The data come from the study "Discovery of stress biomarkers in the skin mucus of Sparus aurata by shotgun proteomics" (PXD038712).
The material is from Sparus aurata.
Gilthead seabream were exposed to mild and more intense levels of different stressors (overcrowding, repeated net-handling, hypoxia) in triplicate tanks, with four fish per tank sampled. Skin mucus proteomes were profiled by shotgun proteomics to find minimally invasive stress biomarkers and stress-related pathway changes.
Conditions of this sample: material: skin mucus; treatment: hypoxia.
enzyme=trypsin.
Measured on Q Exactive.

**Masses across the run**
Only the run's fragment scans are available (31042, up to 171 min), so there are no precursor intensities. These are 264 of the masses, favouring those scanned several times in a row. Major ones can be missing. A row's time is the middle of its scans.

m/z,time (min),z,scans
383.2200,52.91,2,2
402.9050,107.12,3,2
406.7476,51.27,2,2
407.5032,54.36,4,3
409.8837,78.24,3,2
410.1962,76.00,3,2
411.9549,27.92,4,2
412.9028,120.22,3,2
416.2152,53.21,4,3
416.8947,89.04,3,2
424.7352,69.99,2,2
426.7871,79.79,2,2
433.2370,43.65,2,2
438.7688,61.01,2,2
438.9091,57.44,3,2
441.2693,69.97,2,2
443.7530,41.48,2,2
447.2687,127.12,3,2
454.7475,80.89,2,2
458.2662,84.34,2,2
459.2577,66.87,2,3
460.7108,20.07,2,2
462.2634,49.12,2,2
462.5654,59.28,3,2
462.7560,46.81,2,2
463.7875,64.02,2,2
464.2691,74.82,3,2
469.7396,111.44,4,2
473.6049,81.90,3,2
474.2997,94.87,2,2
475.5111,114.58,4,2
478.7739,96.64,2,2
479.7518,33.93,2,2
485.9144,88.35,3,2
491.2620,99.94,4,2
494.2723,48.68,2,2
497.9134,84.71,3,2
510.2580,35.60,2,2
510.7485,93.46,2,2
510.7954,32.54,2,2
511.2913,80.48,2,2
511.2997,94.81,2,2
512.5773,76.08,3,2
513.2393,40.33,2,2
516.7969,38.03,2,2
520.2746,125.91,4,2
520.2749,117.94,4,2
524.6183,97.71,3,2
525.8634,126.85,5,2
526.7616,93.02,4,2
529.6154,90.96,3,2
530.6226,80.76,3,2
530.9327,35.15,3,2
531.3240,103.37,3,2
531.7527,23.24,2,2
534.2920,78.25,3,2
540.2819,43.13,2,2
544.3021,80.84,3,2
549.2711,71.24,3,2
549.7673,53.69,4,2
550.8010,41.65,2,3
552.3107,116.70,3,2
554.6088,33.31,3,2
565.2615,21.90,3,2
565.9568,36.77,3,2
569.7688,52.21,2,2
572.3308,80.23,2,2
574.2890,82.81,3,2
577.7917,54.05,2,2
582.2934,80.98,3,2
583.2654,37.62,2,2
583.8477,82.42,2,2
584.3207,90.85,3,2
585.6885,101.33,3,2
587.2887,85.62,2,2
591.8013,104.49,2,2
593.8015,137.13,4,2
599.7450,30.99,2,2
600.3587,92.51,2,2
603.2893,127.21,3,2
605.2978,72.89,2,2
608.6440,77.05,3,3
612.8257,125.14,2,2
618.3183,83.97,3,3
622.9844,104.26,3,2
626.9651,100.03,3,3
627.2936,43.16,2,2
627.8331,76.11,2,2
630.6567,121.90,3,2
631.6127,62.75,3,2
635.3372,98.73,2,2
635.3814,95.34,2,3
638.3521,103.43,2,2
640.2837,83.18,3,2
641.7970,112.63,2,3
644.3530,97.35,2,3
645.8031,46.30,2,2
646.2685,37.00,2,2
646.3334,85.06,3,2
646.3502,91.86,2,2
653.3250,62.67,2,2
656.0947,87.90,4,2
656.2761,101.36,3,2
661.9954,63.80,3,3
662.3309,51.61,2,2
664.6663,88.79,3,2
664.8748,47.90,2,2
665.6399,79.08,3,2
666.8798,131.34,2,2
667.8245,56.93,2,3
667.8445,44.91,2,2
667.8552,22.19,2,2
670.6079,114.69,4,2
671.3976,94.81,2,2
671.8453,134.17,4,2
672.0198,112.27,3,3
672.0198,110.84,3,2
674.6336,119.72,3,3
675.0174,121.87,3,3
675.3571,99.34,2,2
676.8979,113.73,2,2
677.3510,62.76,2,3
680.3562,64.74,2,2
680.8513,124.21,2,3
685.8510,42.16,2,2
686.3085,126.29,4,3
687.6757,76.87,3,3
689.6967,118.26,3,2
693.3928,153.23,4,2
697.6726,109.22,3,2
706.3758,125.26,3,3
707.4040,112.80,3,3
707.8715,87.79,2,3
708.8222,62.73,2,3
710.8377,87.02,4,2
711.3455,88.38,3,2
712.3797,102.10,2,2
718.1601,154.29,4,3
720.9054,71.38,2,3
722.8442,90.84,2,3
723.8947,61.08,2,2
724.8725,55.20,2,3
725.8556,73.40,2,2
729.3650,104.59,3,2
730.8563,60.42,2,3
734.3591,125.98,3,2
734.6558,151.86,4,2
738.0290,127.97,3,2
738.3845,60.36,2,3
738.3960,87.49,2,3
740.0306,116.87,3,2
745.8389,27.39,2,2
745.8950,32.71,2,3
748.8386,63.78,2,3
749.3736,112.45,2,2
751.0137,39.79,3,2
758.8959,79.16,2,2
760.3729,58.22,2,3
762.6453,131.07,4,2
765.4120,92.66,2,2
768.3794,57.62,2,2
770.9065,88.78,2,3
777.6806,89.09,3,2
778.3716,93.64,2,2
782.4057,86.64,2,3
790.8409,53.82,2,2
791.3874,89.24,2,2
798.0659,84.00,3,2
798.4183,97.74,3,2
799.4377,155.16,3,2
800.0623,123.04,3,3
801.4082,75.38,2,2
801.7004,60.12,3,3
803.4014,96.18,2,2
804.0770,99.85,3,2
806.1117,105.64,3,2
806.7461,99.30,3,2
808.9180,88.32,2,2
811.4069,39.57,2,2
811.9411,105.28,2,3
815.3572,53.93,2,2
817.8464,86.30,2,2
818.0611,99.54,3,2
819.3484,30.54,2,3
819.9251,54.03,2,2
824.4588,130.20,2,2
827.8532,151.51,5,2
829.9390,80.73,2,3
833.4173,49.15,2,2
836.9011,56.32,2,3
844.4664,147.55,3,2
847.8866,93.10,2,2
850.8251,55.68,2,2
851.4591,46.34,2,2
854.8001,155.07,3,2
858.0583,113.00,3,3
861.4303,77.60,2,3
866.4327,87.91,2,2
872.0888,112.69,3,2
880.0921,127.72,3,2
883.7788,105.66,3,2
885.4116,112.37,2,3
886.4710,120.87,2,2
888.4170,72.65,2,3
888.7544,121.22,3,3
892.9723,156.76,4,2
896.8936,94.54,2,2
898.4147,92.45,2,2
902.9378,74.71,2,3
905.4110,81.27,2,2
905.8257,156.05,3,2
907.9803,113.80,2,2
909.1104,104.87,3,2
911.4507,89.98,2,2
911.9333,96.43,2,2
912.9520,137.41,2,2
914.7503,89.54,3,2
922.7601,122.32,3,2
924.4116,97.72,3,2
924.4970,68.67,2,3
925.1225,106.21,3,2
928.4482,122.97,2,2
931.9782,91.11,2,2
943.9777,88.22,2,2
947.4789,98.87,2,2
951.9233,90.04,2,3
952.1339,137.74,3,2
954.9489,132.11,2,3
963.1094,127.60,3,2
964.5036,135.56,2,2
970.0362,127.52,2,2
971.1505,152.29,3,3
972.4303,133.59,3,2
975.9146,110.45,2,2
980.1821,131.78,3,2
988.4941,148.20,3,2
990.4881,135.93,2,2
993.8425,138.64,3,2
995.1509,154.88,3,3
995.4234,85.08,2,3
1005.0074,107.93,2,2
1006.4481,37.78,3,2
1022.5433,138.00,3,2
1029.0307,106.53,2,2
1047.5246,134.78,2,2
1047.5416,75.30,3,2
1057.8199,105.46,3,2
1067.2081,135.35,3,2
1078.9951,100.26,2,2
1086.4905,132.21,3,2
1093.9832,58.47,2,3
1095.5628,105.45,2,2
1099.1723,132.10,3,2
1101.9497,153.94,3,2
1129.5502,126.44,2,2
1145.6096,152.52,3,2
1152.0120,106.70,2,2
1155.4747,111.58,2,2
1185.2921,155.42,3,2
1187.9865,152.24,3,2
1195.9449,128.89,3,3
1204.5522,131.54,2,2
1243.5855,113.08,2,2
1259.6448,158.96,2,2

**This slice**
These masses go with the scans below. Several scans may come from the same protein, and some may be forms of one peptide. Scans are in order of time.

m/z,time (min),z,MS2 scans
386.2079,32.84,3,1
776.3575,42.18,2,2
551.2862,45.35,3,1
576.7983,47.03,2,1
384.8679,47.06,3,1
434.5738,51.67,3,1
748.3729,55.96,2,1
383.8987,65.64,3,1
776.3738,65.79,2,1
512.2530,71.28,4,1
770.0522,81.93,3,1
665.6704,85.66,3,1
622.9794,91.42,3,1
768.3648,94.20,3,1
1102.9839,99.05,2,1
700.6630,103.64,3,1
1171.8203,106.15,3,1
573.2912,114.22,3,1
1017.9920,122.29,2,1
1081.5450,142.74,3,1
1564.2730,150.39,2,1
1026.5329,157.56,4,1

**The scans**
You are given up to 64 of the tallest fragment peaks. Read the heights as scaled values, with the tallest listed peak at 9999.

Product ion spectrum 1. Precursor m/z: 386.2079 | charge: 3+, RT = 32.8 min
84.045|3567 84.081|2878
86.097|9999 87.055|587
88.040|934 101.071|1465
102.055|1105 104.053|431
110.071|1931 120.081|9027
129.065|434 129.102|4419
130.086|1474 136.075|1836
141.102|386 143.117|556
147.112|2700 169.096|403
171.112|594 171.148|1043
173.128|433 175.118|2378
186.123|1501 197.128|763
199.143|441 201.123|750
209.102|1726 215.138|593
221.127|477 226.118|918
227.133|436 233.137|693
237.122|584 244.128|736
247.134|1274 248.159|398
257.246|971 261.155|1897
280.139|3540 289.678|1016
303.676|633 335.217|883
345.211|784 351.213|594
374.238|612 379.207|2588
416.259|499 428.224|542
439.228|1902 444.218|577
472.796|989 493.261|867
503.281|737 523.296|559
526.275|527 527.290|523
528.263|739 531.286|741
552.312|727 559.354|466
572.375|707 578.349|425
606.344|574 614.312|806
Best candidate: AHAVFQEINK, very high
From: Podocan (PODN, A0A671UXV7)
Fragment ions: y1 at 147.112 | y2 at 261.155 | y3 at 374.238 | y4 at 503.281 | b2 at 209.102 | b3 at 280.139 | b4 at 379.207 | b5 at 526.275 | y1-H2O at 129.102 | y1-NH3 at 130.086 | y2-NH3 at 244.128 | y5-NH3 at 614.312 | a4 at 351.213 | AV-CO internal at 143.117 | AV internal at 171.112 | immonium E-H2O at 84.045 | immonium K-NH3 at 84.081 | immonium L/I at 86.097 | immonium N at 87.055 | immonium Q at 101.071 | immonium E at 102.055 | immonium H at 110.071 | immonium F at 120.081

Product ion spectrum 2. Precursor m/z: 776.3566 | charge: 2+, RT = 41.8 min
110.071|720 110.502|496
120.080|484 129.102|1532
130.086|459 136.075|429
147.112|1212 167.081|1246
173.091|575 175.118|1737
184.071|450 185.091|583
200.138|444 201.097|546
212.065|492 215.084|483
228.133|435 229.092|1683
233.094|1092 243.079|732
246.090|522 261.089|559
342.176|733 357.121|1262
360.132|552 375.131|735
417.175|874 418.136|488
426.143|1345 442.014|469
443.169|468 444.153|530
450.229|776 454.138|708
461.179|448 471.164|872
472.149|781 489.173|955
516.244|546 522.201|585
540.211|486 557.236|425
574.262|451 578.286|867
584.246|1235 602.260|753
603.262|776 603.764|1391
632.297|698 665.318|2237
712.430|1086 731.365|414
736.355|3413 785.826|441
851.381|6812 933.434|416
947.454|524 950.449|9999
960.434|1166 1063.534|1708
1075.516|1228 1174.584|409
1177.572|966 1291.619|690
Best candidate: EMNNIVDASQSSTR, very high
From: Cingulin like 1 (CGNL1, A0A671YK15)
Fragment ions: y1 at 175.118 | y4 at 450.229 | y5 at 578.286 | y6 at 665.318 | y7 at 736.355 | y8 at 851.381 | y9 at 950.449 | y10 at 1063.534 | y11 at 1177.572 | y12 at 1291.619 | b2 at 261.089 | b3 at 375.131 | b4 at 489.173 | b5 at 602.260 | b2-H2O at 243.079 | b3-H2O at 357.121 | b4-H2O at 471.164 | b4-NH3 at 472.149 | b5-H2O at 584.246 | a2 at 233.094 | a4 at 461.179 | a5 at 574.262 | NI-CO internal at 200.138 | NN-CO internal at 201.097 | NI internal at 228.133 | NN internal at 229.092 | MN internal at 246.090 | NNI internal at 342.176 | MNN internal at 360.132

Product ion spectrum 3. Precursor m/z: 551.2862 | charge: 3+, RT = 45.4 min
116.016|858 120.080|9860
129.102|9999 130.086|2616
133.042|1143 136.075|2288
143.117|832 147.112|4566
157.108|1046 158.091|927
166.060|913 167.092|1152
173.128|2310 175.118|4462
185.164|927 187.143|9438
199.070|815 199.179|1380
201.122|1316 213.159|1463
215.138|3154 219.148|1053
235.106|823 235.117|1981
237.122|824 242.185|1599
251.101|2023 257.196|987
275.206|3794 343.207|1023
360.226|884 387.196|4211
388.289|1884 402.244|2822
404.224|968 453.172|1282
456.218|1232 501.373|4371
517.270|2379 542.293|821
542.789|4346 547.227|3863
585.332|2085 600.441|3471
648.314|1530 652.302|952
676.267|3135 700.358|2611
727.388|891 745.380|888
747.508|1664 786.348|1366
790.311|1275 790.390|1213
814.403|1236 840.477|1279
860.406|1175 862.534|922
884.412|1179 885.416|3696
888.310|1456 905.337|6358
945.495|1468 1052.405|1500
Best candidate: RTEC[Carbamidomethyl]ENDFVLIKK, very high
From: Cytoskeletal type II keratin 8 (A0A1S6JYS2)
Fragment ions: y1 at 147.112 | y2 at 275.206 | y3 at 388.289 | y4 at 501.373 | y5 at 600.441 | y6 at 747.508 | y7 at 862.534 | b3 at 387.196 | b4 at 547.227 | b5 at 676.267 | b6 at 790.311 | b7 at 905.337 | b7^2 at 453.172 | b8 at 1052.405 | y1-H2O at 129.102 | y1-NH3 at 130.086 | y2-H2O at 257.196 | b7-NH3 at 888.310 | FVL internal at 360.226 | immonium F at 120.080 | immonium C(cam) at 133.042
Likely co-fragmented peptide: RSLLDDNLR (2+), giving y1 at 175.118 | y3 at 402.244 | y4 at 517.270 | b5 at 585.332 | b6 at 700.358 | y6 at 745.380 | b7 at 814.403 | y8 at 945.495

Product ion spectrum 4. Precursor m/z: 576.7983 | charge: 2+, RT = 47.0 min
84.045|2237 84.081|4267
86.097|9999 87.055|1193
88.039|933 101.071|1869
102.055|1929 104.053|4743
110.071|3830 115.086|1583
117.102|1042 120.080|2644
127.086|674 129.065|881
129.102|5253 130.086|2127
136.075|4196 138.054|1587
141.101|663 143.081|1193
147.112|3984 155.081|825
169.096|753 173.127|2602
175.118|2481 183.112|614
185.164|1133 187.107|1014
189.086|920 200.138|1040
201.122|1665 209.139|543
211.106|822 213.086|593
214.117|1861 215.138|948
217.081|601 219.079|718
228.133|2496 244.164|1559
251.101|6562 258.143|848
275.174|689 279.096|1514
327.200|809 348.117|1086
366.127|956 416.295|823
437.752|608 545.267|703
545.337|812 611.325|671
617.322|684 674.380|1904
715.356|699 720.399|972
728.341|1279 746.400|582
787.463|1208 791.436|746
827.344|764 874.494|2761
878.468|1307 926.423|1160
Best candidate: DYSLEEIRK, very high
From: Nicotinamide phosphoribosyltransferase (nampt2, A0A671W3Y5)
Fragment ions: y1 at 147.112 | y3 at 416.295 | y4 at 545.337 | y5 at 674.380 | y6 at 787.463 | y7 at 874.494 | y7^2 at 437.752 | b2 at 279.096 | b3 at 366.127 | y1-H2O at 129.102 | y1-NH3 at 130.086 | b3-H2O at 348.117 | a1 at 88.039 | a2 at 251.101 | immonium E-H2O at 84.045 | immonium K-NH3 at 84.081 | immonium L/I at 86.097 | immonium E at 102.055 | immonium Y at 136.075

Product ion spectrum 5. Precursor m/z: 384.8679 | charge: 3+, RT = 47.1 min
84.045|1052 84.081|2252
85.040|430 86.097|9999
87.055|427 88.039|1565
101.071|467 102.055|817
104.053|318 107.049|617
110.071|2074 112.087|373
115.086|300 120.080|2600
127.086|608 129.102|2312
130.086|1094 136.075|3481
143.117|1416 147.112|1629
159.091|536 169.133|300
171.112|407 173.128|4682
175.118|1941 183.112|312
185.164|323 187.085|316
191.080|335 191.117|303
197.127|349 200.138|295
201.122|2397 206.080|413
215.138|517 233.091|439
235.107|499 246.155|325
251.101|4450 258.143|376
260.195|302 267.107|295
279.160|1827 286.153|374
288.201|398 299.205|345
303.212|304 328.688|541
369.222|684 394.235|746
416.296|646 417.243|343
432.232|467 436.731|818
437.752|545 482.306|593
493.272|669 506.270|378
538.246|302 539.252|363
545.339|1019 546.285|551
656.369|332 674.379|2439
The same neutral mass as scan 4, at another charge and at about the same time. Shared peaks include that scan's y1, y3, y4, y5 and y7^2.
Best candidate: DYSLEEIRK, very high
From: Nicotinamide phosphoribosyltransferase (nampt2, A0A671W3Y5)
Fragment ions: y1 at 147.112 | y2 at 303.212 | y3 at 416.296 | y4 at 545.339 | y5 at 674.379 | y6^2 at 394.235 | y7^2 at 437.752 | y1-H2O at 129.102 | y1-NH3 at 130.086 | y3-NH3^2 at 200.138 | y5-H2O at 656.369 | y5-H2O^2 at 328.688 | a1 at 88.039 | a2 at 251.101 | SL-CO internal at 173.128 | SL-H2O internal at 183.112 | SL internal at 201.122 | immonium E-H2O at 84.045 | immonium K-NH3 at 84.081 | immonium L/I at 86.097 | immonium E at 102.055 | immonium R-NH3 at 112.087 | immonium Y at 136.075

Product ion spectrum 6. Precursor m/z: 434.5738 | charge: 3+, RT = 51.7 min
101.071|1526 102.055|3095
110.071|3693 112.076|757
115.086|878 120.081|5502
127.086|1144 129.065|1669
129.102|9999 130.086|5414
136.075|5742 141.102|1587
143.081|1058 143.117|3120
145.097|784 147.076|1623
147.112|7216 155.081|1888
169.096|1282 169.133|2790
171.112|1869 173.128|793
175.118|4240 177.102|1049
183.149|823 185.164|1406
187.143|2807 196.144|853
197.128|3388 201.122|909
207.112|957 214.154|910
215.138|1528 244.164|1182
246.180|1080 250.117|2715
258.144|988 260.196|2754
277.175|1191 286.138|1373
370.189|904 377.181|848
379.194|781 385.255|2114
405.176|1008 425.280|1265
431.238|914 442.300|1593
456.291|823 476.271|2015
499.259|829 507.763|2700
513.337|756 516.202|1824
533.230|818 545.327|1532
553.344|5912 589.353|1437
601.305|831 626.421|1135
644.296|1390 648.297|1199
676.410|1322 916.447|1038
Best candidate: DREDKLDGLIK, very high
From: Ankyrin repeat and MYND domain-containing protein 2 (ANKMY2, A0A671USC8)
Fragment ions: y1 at 147.112 | y2 at 260.196 | y3^2 at 187.143 | y5 at 545.327 | b4 at 516.202 | b5 at 644.296 | b6^2 at 379.194 | y1-H2O at 129.102 | y1-NH3 at 130.086 | b6-H2O^2 at 370.189 | immonium E at 102.055

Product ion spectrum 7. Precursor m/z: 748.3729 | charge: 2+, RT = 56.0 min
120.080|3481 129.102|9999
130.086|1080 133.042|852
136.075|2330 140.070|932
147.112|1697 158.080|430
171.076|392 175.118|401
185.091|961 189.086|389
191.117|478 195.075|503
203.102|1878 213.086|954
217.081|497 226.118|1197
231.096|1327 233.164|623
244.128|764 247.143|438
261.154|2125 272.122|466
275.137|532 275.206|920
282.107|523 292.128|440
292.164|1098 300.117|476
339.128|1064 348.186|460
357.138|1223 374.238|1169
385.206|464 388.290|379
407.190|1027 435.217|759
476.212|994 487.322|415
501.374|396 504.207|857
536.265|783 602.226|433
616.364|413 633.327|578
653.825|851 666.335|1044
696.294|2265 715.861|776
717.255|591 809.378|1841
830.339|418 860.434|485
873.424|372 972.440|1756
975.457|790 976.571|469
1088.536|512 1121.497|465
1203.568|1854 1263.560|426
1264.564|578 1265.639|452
Relative to scan 3, the neutral mass is about 156.11 Da lighter. The peaks in common include that scan's y1, y2, y3 and y4. Moved by the same mass: scan 3's b3 to 231.096 (b2 here).
Best candidate: TEC[Carbamidomethyl]ENDFVLIKK, high
From: Cytoskeletal type II keratin 8 (A0A1S6JYS2)
Fragment ions: y1 at 147.112 | y2 at 275.206 | y3 at 388.290 | y4 at 501.374 | y8 at 976.571 | y10 at 1265.639 | y10^2 at 633.327 | b2 at 231.096 | y1-H2O at 129.102 | y1-NH3 at 130.086 | b2-H2O at 213.086 | a2 at 203.102 | NDFV internal at 476.212 | immonium F at 120.080 | immonium C(cam) at 133.042
Likely co-fragmented peptide: ETSGFYIC[Carbamidomethyl]TSSNK (2+), giving y2 at 261.154 | y3 at 348.186 | y4 at 435.217 | y5 at 536.265 | y6 at 696.294 | y7 at 809.378 | y8 at 972.440 | y11 at 1263.560

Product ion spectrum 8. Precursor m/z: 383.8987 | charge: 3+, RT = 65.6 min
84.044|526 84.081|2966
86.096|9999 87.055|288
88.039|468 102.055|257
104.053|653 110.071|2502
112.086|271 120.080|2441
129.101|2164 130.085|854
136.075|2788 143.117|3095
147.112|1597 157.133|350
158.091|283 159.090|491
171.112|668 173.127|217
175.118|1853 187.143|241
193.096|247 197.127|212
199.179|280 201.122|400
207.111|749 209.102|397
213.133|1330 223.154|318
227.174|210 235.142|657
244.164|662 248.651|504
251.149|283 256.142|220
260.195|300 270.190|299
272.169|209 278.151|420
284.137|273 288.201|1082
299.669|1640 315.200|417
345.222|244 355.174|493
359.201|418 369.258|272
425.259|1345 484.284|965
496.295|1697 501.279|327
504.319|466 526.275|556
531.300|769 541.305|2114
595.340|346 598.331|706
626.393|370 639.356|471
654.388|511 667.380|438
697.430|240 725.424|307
Best candidate: RLVDGLAHIR, very high
From: MYB binding protein (P160) 1a (MYBBP1A, A0A671TT56)
Fragment ions: y1 at 175.118 | y2 at 288.201 | y3 at 425.259 | y3^2 at 213.133 | y4 at 496.295 | y4^2 at 248.651 | b2 at 270.190 | b3 at 369.258 | b4 at 484.284 | b5 at 541.305 | b6 at 654.388 | b7 at 725.424 | y1-NH3 at 158.091 | a6 at 626.393 | a7 at 697.430 | GL-CO internal at 143.117 | GL internal at 171.112 | AH internal at 209.102 | HI-CO internal at 223.154 | HI internal at 251.149 | immonium L/I at 86.096 | immonium D at 88.039 | immonium H at 110.071 | immonium R-NH3 at 112.086

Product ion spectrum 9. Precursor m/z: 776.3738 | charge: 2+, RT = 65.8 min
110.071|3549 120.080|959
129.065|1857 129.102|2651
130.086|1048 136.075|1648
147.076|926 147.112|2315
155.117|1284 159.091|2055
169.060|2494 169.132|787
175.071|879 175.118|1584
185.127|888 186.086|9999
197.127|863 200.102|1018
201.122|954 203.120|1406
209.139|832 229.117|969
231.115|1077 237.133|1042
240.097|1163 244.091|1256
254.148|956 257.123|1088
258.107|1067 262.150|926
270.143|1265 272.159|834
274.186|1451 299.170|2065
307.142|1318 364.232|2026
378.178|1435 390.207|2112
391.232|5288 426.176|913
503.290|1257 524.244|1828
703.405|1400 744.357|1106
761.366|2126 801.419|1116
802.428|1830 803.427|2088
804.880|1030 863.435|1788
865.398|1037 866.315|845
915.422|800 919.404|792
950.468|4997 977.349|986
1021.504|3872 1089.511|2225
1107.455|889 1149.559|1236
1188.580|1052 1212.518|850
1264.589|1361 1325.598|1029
Best candidate: SSLDQASC[Carbamidomethyl]SLIQSR, very high
From: Integrator complex subunit 1 (INTS1, A0A671U014)
Fragment ions: y1 at 175.118 | y2 at 262.150 | y3 at 390.207 | y4 at 503.290 | y6 at 703.405 | y7 at 863.435 | y8 at 950.468 | y9 at 1021.504 | y10 at 1149.559 | y11 at 1264.589 | b2 at 175.071 | b3-H2O at 270.143 | a2 at 147.076

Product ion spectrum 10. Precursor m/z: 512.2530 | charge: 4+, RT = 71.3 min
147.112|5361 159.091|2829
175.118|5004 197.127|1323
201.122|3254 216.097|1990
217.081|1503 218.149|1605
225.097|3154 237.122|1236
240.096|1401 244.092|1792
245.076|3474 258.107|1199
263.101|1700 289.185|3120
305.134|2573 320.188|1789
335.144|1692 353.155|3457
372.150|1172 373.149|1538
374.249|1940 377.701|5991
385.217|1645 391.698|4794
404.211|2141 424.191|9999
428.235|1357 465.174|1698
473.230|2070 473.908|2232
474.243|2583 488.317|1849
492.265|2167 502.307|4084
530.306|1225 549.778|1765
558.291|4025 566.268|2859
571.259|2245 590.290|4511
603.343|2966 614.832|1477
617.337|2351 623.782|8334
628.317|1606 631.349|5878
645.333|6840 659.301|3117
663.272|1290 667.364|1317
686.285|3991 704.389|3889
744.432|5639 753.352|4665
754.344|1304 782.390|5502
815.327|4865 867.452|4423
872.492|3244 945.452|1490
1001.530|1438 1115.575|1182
Best candidate: no confident match

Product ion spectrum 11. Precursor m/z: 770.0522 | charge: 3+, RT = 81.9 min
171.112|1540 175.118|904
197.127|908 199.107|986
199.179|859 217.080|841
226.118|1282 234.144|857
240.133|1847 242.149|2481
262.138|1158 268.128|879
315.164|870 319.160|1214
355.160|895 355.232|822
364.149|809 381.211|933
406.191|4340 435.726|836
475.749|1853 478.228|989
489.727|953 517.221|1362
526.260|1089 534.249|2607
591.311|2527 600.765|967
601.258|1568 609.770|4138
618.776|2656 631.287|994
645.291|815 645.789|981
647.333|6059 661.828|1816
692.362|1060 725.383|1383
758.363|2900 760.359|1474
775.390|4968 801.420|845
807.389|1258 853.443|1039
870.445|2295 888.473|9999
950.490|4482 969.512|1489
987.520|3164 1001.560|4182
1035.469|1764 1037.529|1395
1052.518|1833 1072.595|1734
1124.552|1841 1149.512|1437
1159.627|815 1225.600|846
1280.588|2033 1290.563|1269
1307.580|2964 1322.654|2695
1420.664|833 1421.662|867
Best candidate: KGEYLTDNGGNSAILQLQSGDK, very high
From: Complement C1q-like protein 4 (LOC115589600, A0A671VVK4)
Fragment ions: y2 at 262.138 | y3 at 319.160 | y4 at 406.191 | y5 at 534.249 | y6 at 647.333 | y7 at 775.390 | y8 at 888.473 | y9 at 1001.560 | y10 at 1072.595 | y11 at 1159.627 | b3 at 315.164 | b4 at 478.228 | b5 at 591.311 | b6 at 692.362 | b7 at 807.389 | b9^2 at 489.727 | b10 at 1035.469 | b11 at 1149.512 | b12^2 at 618.776 | b13 at 1307.580 | b14 at 1420.664 | y5-NH3 at 517.221 | y7-NH3 at 758.363 | b12-H2O^2 at 609.770 | b13-NH3 at 1290.563 | b13-H2O^2 at 645.291 | TD internal at 217.080 | LQ internal at 242.149 | ILQ internal at 355.232 | b13-H2O^2 isotope at 645.789 | b14 isotope at 1421.662

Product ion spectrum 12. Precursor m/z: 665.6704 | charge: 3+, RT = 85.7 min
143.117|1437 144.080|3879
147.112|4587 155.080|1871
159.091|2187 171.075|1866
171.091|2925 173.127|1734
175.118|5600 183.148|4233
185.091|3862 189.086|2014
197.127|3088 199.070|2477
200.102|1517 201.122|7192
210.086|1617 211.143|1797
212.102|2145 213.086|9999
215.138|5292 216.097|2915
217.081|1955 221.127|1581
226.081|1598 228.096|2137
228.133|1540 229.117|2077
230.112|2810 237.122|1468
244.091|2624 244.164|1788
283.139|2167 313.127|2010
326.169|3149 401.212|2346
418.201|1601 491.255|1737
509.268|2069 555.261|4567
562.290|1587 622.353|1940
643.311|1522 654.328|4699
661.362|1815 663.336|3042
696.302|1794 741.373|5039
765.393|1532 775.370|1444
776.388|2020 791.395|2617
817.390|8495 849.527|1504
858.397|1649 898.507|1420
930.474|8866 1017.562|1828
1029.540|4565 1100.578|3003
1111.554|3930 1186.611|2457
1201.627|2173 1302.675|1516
Best candidate: GSTQATFTTAVLYVHNER, very high
From: Glucose-6-phosphate 1-dehydrogenase (G6PD, A0A671W2T6)
Fragment ions: y1 at 175.118 | y3 at 418.201 | y4 at 555.261 | y5 at 654.328 | y6 at 817.390 | y7 at 930.474 | y8 at 1029.540 | y9 at 1100.578 | y10 at 1201.627 | y11 at 1302.675 | b3-H2O at 228.096

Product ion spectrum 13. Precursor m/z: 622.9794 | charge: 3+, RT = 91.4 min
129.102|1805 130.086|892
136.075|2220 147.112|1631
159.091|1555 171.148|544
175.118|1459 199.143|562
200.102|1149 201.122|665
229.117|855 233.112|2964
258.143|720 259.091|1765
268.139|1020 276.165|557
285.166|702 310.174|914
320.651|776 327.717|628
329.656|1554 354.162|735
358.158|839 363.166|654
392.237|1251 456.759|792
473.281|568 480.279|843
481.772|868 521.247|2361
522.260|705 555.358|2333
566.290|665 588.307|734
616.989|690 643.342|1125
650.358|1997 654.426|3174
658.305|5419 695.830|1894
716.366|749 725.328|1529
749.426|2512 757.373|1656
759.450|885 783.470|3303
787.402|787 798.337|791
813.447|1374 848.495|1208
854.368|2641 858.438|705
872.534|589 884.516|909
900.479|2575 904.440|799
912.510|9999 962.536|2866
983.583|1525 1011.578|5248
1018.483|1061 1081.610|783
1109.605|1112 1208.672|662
Best candidate: QRPNNDELSGLYGLYK, high
From: Diazepam binding inhibitor, acyl-CoA binding protein (LOC115576979, A0A671YYQ8)
Fragment ions: y1 at 147.112 | y2 at 310.174 | y4 at 480.279 | y5 at 643.342 | y7 at 813.447 | y8 at 900.479 | b2 at 285.166 | b6 at 725.328 | b6^2 at 363.166 | b7 at 854.368 | y1-H2O at 129.102 | y1-NH3 at 130.086 | b2-NH3 at 268.139 | b6-H2O^2 at 354.162 | immonium Y at 136.075
Likely co-fragmented peptide: APIRPDVVNFVHTNMR (3+), giving y1 at 175.118 | y4 at 521.247 | b6 at 650.358 | y5 at 658.305 | b7 at 749.426 | y6 at 757.373 | b8 at 848.495 | y7 at 904.440 | b9 at 962.536 | y8 at 1018.483 | b10 at 1109.605 | b11 at 1208.672

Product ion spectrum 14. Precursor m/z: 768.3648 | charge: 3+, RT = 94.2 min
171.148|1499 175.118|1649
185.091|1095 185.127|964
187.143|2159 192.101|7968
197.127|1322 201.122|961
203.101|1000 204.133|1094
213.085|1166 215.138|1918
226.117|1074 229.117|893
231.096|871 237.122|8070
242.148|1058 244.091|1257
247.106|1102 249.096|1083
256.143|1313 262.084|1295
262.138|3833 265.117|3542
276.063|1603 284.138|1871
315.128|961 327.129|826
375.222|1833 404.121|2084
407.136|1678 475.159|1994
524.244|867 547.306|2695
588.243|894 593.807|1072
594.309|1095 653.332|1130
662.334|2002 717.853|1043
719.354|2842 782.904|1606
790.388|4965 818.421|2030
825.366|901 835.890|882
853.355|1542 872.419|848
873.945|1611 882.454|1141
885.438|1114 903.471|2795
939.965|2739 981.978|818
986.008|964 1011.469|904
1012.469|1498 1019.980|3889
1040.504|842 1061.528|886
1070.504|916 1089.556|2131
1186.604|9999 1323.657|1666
Best candidate: YTC[Carbamidomethyl]DQALQHPWIAGDTALDK, very high
From: Calcium/calmodulin dependent protein kinase I (CAMK1, A0A671W058)
Fragment ions: y2 at 262.138 | y3 at 375.222 | y5 at 547.306 | y6 at 662.334 | y7 at 719.354 | y8 at 790.388 | y9 at 903.471 | y10 at 1089.556 | y11 at 1186.604 | y11^2 at 593.807 | y12 at 1323.657 | y14^2 at 782.904 | y15^2 at 818.421 | y16^2 at 882.454 | y17^2 at 939.965 | y18^2 at 1019.980 | y19^2 at 1070.504 | b2 at 265.117 | y12-H2O^2 at 653.332 | y13-NH3^2 at 717.853 | y16-NH3^2 at 873.945 | y18-NH3^2 at 1011.469 | b2-H2O at 247.106 | b3-H2O at 407.136 | b18-H2O^2 at 1012.469 | a2 at 237.122 | AL internal at 185.127 | LD-CO internal at 201.122 | LD internal at 229.117 | LQ internal at 242.148 | DQ internal at 244.091 | PW-CO internal at 256.143 | TC[Carbamidomethyl] internal at 262.084 | C[Carbamidomethyl]D internal at 276.063 | PW internal at 284.138 | DQA internal at 315.128 | C[Carbamidomethyl]DQ internal at 404.121 | C[Carbamidomethyl]DQA internal at 475.159 | y11^2 isotope at 594.309

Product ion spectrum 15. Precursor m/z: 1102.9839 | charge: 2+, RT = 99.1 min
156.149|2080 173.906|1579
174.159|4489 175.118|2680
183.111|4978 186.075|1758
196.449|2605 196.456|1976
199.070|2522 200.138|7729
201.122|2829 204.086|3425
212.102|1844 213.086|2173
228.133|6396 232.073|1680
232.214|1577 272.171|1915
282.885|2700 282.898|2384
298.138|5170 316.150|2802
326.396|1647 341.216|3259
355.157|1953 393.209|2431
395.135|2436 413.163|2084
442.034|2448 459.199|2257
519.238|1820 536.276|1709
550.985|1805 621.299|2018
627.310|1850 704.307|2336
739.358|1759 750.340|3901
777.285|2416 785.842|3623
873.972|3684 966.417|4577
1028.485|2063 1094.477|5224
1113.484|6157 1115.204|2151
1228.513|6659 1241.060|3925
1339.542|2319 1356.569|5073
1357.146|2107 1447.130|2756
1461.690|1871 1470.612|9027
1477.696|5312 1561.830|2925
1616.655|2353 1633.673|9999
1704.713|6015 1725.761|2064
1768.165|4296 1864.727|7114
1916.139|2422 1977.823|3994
Best candidate: QVIC[Carbamidomethyl]AYNQDFTDESEVMR, high
From: Chromosome 11 open reading frame 68 (C11orf68, A0A671TKY7)
Fragment ions: y1 at 175.118 | y5 at 621.299 | y6 at 750.340 | y8 at 966.417 | y9 at 1113.484 | y10 at 1228.513 | y11 at 1356.569 | y12 at 1470.612 | y13 at 1633.673 | y14 at 1704.713 | y15 at 1864.727 | y16 at 1977.823 | b2 at 228.133 | b3 at 341.216 | y11-NH3 at 1339.542 | y13-NH3 at 1616.655 | a2 at 200.138 | C[Carbamidomethyl]A internal at 232.073 | SEV-H2O internal at 298.138 | SEV internal at 316.150 | C[Carbamidomethyl]AY internal at 395.135

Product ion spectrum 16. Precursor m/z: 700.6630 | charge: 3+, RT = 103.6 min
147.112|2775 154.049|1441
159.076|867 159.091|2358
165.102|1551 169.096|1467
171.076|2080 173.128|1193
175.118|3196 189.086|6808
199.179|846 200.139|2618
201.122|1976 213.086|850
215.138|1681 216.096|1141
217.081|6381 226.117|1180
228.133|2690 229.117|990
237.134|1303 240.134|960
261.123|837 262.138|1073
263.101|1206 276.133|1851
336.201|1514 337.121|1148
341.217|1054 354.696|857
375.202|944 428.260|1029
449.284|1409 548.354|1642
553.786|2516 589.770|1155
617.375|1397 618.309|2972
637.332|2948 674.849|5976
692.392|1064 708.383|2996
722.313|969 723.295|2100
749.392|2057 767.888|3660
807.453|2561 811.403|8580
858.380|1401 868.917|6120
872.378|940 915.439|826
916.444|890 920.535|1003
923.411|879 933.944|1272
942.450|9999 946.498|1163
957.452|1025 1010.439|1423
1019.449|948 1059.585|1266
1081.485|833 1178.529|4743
Best candidate: SEFDSWLESNRPSQVYR, very high
From: Chromosome 11 open reading frame 68 (C11orf68, A0A671TKY7)
Fragment ions: y1 at 175.118 | y6 at 749.392 | y6^2 at 375.202 | y9^2 at 553.786 | y10^2 at 618.309 | y11^2 at 674.849 | y12^2 at 767.888 | y13^2 at 811.403 | y14^2 at 868.917 | y15^2 at 942.450 | b2 at 217.081 | y15-NH3^2 at 933.944 | a2 at 189.086 | QV-CO internal at 200.139 | SQ internal at 216.096 | QV internal at 228.133 | FD internal at 263.101 | immonium W at 159.091

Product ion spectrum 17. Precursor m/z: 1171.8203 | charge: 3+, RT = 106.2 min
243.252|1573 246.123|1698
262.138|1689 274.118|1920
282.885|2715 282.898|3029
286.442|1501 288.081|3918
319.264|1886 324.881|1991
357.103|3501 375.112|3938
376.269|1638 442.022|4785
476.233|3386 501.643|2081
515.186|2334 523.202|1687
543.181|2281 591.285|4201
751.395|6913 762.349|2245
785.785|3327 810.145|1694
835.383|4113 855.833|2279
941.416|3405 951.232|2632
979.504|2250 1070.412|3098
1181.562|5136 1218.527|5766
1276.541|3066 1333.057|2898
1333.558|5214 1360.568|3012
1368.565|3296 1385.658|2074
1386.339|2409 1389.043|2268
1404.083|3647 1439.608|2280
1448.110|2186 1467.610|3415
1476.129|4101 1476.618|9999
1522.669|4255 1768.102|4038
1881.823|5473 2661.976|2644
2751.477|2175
Best candidate: DGDSWGSAANDGSGDTHPDFPEDSDIDFKDVDK via the M+2 peak, high
From: Peptidyl-prolyl cis-trans isomerase D (PPID, A0A671VRQ6)
Fragment ions: y2 at 262.138 | y4 at 476.233 | y6 at 751.395 | y8 at 979.504 | y10 at 1181.562 | y10^2 at 591.285 | y13 at 1522.669 | y14^2 at 835.383 | y16 at 1881.823 | y16^2 at 941.416 | y22^2 at 1218.527 | y24^2 at 1333.057 | y25^2 at 1368.565 | y26^2 at 1404.083 | y28^2 at 1476.129 | b3 at 288.081 | b4 at 375.112 | y28-NH3^2 at 1467.610 | b4-H2O at 357.103 | b5-H2O at 543.181 | SW-CO internal at 246.123 | SW internal at 274.118 | y24^2 isotope at 1333.558 | y28^2 isotope at 1476.618

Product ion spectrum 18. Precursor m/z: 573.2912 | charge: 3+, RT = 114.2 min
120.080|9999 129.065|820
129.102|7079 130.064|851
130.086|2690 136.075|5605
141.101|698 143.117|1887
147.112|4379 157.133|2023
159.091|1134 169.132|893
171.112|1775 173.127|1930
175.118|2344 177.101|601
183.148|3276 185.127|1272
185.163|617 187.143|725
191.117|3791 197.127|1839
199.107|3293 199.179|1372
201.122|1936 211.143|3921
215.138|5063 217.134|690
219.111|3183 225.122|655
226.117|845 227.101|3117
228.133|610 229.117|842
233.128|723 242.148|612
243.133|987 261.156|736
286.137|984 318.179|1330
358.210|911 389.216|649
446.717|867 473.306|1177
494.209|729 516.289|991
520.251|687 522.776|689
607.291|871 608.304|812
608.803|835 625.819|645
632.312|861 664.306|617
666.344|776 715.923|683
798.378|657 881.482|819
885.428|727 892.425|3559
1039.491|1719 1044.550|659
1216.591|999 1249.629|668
Best candidate: ELPEPLFPYSHFNK, very high
From: Rho GTPase activating protein 27 (ARHGAP27, A0A671YAS6)
Fragment ions: y1 at 147.112 | y2 at 261.156 | y5 at 632.312 | y7 at 892.425 | y7^2 at 446.717 | y8 at 1039.491 | y8^2 at 520.251 | y10 at 1249.629 | b2 at 243.133 | y1-H2O at 129.102 | y1-NH3 at 130.086 | b2-H2O at 225.122 | a2 at 215.138 | PLF internal at 358.210 | immonium F at 120.080 | immonium Y at 136.075

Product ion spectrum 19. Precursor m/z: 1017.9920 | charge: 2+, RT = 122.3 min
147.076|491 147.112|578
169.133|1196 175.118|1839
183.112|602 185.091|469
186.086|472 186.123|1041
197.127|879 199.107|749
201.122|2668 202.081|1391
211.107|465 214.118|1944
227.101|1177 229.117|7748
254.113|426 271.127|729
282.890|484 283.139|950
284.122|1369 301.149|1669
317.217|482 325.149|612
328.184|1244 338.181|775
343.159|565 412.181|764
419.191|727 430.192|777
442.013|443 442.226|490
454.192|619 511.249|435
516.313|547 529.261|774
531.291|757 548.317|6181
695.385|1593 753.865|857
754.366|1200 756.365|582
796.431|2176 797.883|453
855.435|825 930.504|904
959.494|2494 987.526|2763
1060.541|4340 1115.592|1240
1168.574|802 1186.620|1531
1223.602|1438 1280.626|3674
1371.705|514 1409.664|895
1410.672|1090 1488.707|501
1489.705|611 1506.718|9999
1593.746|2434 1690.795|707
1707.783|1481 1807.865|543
Best candidate: VEVNSPEGYTYTFPIYR, very high
From: a variant or close relative of Lipoxygenase domain-containing protein (LOC115591220, A0A671X1L3)
Fragment ions: y1 at 175.118 | y2 at 338.181 | y4 at 548.317 | y5 at 695.385 | y6 at 796.431 | y7 at 959.494 | y8 at 1060.541 | y9 at 1223.602 | y10 at 1280.626 | y11 at 1409.664 | y12 at 1506.718 | y12^2 at 753.865 | y13 at 1593.746 | y14 at 1707.783 | b2 at 229.117 | b3 at 328.184 | b4 at 442.226 | b5 at 529.261 | y4-NH3 at 531.291 | y12-H2O at 1488.707 | y12-NH3 at 1489.705 | b2-H2O at 211.107 | b5-H2O at 511.249 | a2 at 201.122 | SP internal at 185.091 | VN-CO internal at 186.123 | PE-CO internal at 199.107 | NS internal at 202.081 | VN internal at 214.118 | PE internal at 227.101 | VNS-H2O internal at 283.139 | PEG internal at 284.122 | VNS internal at 301.149 | EVN-H2O internal at 325.149 | EVN internal at 343.159 | EVNS internal at 430.192 | y12^2 isotope at 754.366 | y11 isotope at 1410.672

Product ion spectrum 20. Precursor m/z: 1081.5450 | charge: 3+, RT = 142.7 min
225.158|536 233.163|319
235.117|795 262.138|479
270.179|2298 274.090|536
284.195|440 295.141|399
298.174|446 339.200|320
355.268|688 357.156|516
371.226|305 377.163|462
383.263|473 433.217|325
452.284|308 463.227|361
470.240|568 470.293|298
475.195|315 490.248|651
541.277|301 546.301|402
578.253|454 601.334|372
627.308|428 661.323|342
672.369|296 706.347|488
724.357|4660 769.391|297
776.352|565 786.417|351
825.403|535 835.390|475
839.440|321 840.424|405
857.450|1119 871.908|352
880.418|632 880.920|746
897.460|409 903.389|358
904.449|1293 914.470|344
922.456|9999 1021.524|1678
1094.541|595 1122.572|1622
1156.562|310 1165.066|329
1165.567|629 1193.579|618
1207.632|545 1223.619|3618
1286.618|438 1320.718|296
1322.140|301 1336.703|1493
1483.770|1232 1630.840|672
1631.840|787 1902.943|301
Best candidate: VGLLSMANAGPNTNGSQFFITTVPTPHLDDK, very high
From: Peptidyl-prolyl cis-trans isomerase D (PPID, A0A671VRQ6)
Fragment ions: y2 at 262.138 | y3 at 377.163 | y4 at 490.248 | y5 at 627.308 | y6 at 724.357 | y7 at 825.403 | y8 at 922.456 | y9 at 1021.524 | y10 at 1122.572 | y11 at 1223.619 | y12 at 1336.703 | y13 at 1483.770 | y14 at 1630.840 | y17 at 1902.943 | y21^2 at 1165.066 | y22^2 at 1193.579 | b3 at 270.179 | b4 at 383.263 | b5 at 470.293 | b6 at 601.334 | b7 at 672.369 | b8 at 786.417 | b9 at 857.450 | b10 at 914.470 | y6-H2O at 706.347 | y8-H2O at 904.449 | y21-NH3^2 at 1156.562 | b5-H2O at 452.284 | b8-NH3 at 769.391 | b9-H2O at 839.440 | b9-NH3 at 840.424 | a4 at 355.268 | PH internal at 235.117 | GLL internal at 284.195 | FF internal at 295.141 | TVP internal at 298.174 | GLLS internal at 371.226 | PTPH internal at 433.217 | PHLD internal at 463.227 | PTPHL internal at 546.301 | PHLDD internal at 578.253 | PTPHLD internal at 661.323 | y21^2 isotope at 1165.567 | y14 isotope at 1631.840

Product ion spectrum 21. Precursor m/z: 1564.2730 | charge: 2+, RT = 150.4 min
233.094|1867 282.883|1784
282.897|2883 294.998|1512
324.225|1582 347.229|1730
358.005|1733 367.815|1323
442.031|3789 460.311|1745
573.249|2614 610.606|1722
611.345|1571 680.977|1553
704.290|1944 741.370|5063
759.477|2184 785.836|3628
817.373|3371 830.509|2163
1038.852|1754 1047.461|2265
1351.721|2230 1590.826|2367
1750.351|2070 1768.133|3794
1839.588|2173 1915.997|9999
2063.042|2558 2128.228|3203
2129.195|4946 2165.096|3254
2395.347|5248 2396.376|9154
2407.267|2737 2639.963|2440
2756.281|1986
Best candidate: TTSEATMLETFPDINTTANGMAALWLLSK, high
From: Lipoxygenase domain-containing protein (LOC115591220, A0A671X1L3)
Fragment ions: y3 at 347.229 | y4 at 460.311 | y6 at 759.477 | y7 at 830.509 | y15 at 1590.826 | y18 at 1915.997 | y19 at 2063.042 | b6-H2O at 573.249 | b7-H2O at 704.290 | b8-H2O at 817.373 | b10-H2O at 1047.461

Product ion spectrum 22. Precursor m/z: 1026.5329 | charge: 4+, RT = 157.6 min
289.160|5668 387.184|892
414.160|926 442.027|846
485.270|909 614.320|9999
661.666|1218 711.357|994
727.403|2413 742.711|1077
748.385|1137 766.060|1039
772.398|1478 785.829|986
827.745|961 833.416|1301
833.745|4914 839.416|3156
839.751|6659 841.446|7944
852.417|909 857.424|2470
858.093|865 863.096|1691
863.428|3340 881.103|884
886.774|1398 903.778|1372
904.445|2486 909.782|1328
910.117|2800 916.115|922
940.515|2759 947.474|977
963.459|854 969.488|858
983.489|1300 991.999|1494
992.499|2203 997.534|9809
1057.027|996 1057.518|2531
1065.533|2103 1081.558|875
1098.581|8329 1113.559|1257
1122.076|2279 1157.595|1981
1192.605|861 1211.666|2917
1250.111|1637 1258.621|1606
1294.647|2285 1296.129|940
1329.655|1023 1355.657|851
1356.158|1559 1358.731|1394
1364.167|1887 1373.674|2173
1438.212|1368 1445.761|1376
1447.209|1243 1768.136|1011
Best candidate: QTHALGRPGEVEEVAHSIAFLASDAASFITGVNLPIDGGR, high
From: Zgc:101858 (zgc:101858, A0A671XMP5)
Fragment ions: y3 at 289.160 | y6 at 614.320 | y7 at 727.403 | y8 at 841.446 | y9 at 940.515 | y10 at 997.534 | y11 at 1098.581 | y12 at 1211.666 | y13 at 1358.731 | y14 at 1445.761 | b19^2 at 991.999 | b19^3 at 661.666 | b20^2 at 1065.533 | b21^2 at 1122.076 | b21^3 at 748.385 | b22^2 at 1157.595 | b24^2 at 1258.621 | b24^3 at 839.416 | b25^3 at 863.096 | b26^2 at 1329.655 | b26^3 at 886.774 | b18-H2O^2 at 947.474 | b19-NH3^2 at 983.489 | b20-NH3^2 at 1057.027 | b21-NH3^2 at 1113.559 | b24-NH3^2 at 1250.111 | b27-H2O^2 at 1364.167 | LASD internal at 387.184 | b24^3 isotope at 839.751 | b25^3 isotope at 863.428 | b19^2 isotope at 992.499

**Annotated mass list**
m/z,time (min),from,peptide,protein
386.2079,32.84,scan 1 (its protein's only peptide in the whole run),AHAVFQEINK,PODN (rests on one peptide)
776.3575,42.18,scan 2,EMNNIVDASQSSTR,CGNL1
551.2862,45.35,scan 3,RTEC[Carbamidomethyl]ENDFVLIKK,Cytoskeletal type II keratin 8 (A0A1S6JYS2)
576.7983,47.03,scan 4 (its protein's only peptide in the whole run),DYSLEEIRK,nampt2 (rests on one peptide)
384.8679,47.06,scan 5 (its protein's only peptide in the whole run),DYSLEEIRK,nampt2 (rests on one peptide)
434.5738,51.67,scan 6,DREDKLDGLIK,ANKMY2
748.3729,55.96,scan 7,TEC[Carbamidomethyl]ENDFVLIKK,Cytoskeletal type II keratin 8 (A0A1S6JYS2)
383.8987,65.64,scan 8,RLVDGLAHIR,MYBBP1A
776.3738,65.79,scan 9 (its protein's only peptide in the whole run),SSLDQASC[Carbamidomethyl]SLIQSR,INTS1 (rests on one peptide)
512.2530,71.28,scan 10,unlabelled,-
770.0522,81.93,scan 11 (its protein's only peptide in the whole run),KGEYLTDNGGNSAILQLQSGDK,Complement C1q-like protein 4 (A0A671VVK4) (rests on one peptide)
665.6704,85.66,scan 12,GSTQATFTTAVLYVHNER,G6PD
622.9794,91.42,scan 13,QRPNNDELSGLYGLYK,"Diazepam binding inhibitor, acyl-CoA binding protein (A0A671YYQ8)"
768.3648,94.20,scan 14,YTC[Carbamidomethyl]DQALQHPWIAGDTALDK,CAMK1
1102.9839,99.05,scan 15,QVIC[Carbamidomethyl]AYNQDFTDESEVMR,C11orf68
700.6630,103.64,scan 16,SEFDSWLESNRPSQVYR,C11orf68
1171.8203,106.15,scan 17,DGDSWGSAANDGSGDTHPDFPEDSDIDFKDVDK via the M+2 peak,PPID
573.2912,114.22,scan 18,ELPEPLFPYSHFNK,ARHGAP27
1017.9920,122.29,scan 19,VEVNSPEGYTYTFPIYR,a variant or close relative of Lipoxygenase domain-containing protein (A0A671X1L3)
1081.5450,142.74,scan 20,VGLLSMANAGPNTNGSQFFITTVPTPHLDDK,PPID
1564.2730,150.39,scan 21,TTSEATMLETFPDINTTANGMAALWLLSK,Lipoxygenase domain-containing protein (A0A671X1L3)
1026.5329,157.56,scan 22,QTHALGRPGEVEEVAHSIAFLASDAASFITGVNLPIDGGR,Zgc:101858 (A0A671XMP5)

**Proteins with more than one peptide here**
- Scans 3 and 7: 2 peptides of Cytoskeletal type II keratin 8 (A0A1S6JYS2). These scans cover residues 216-228 of its 540 residues.
- Scans 15 and 16: 2 peptides of Chromosome 11 open reading frame 68 (C11orf68, A0A671TKY7). These scans cover residues 47-63 and 169-186 of its 250 residues.
- Scans 17 and 20: 2 peptides of Peptidyl-prolyl cis-trans isomerase D (PPID, A0A671VRQ6). These scans cover residues 115-145 and 186-218 of its 370 residues.
- Scans 19 and 21: 2 peptides of Lipoxygenase domain-containing protein (LOC115591220, A0A671X1L3) or of its close relatives.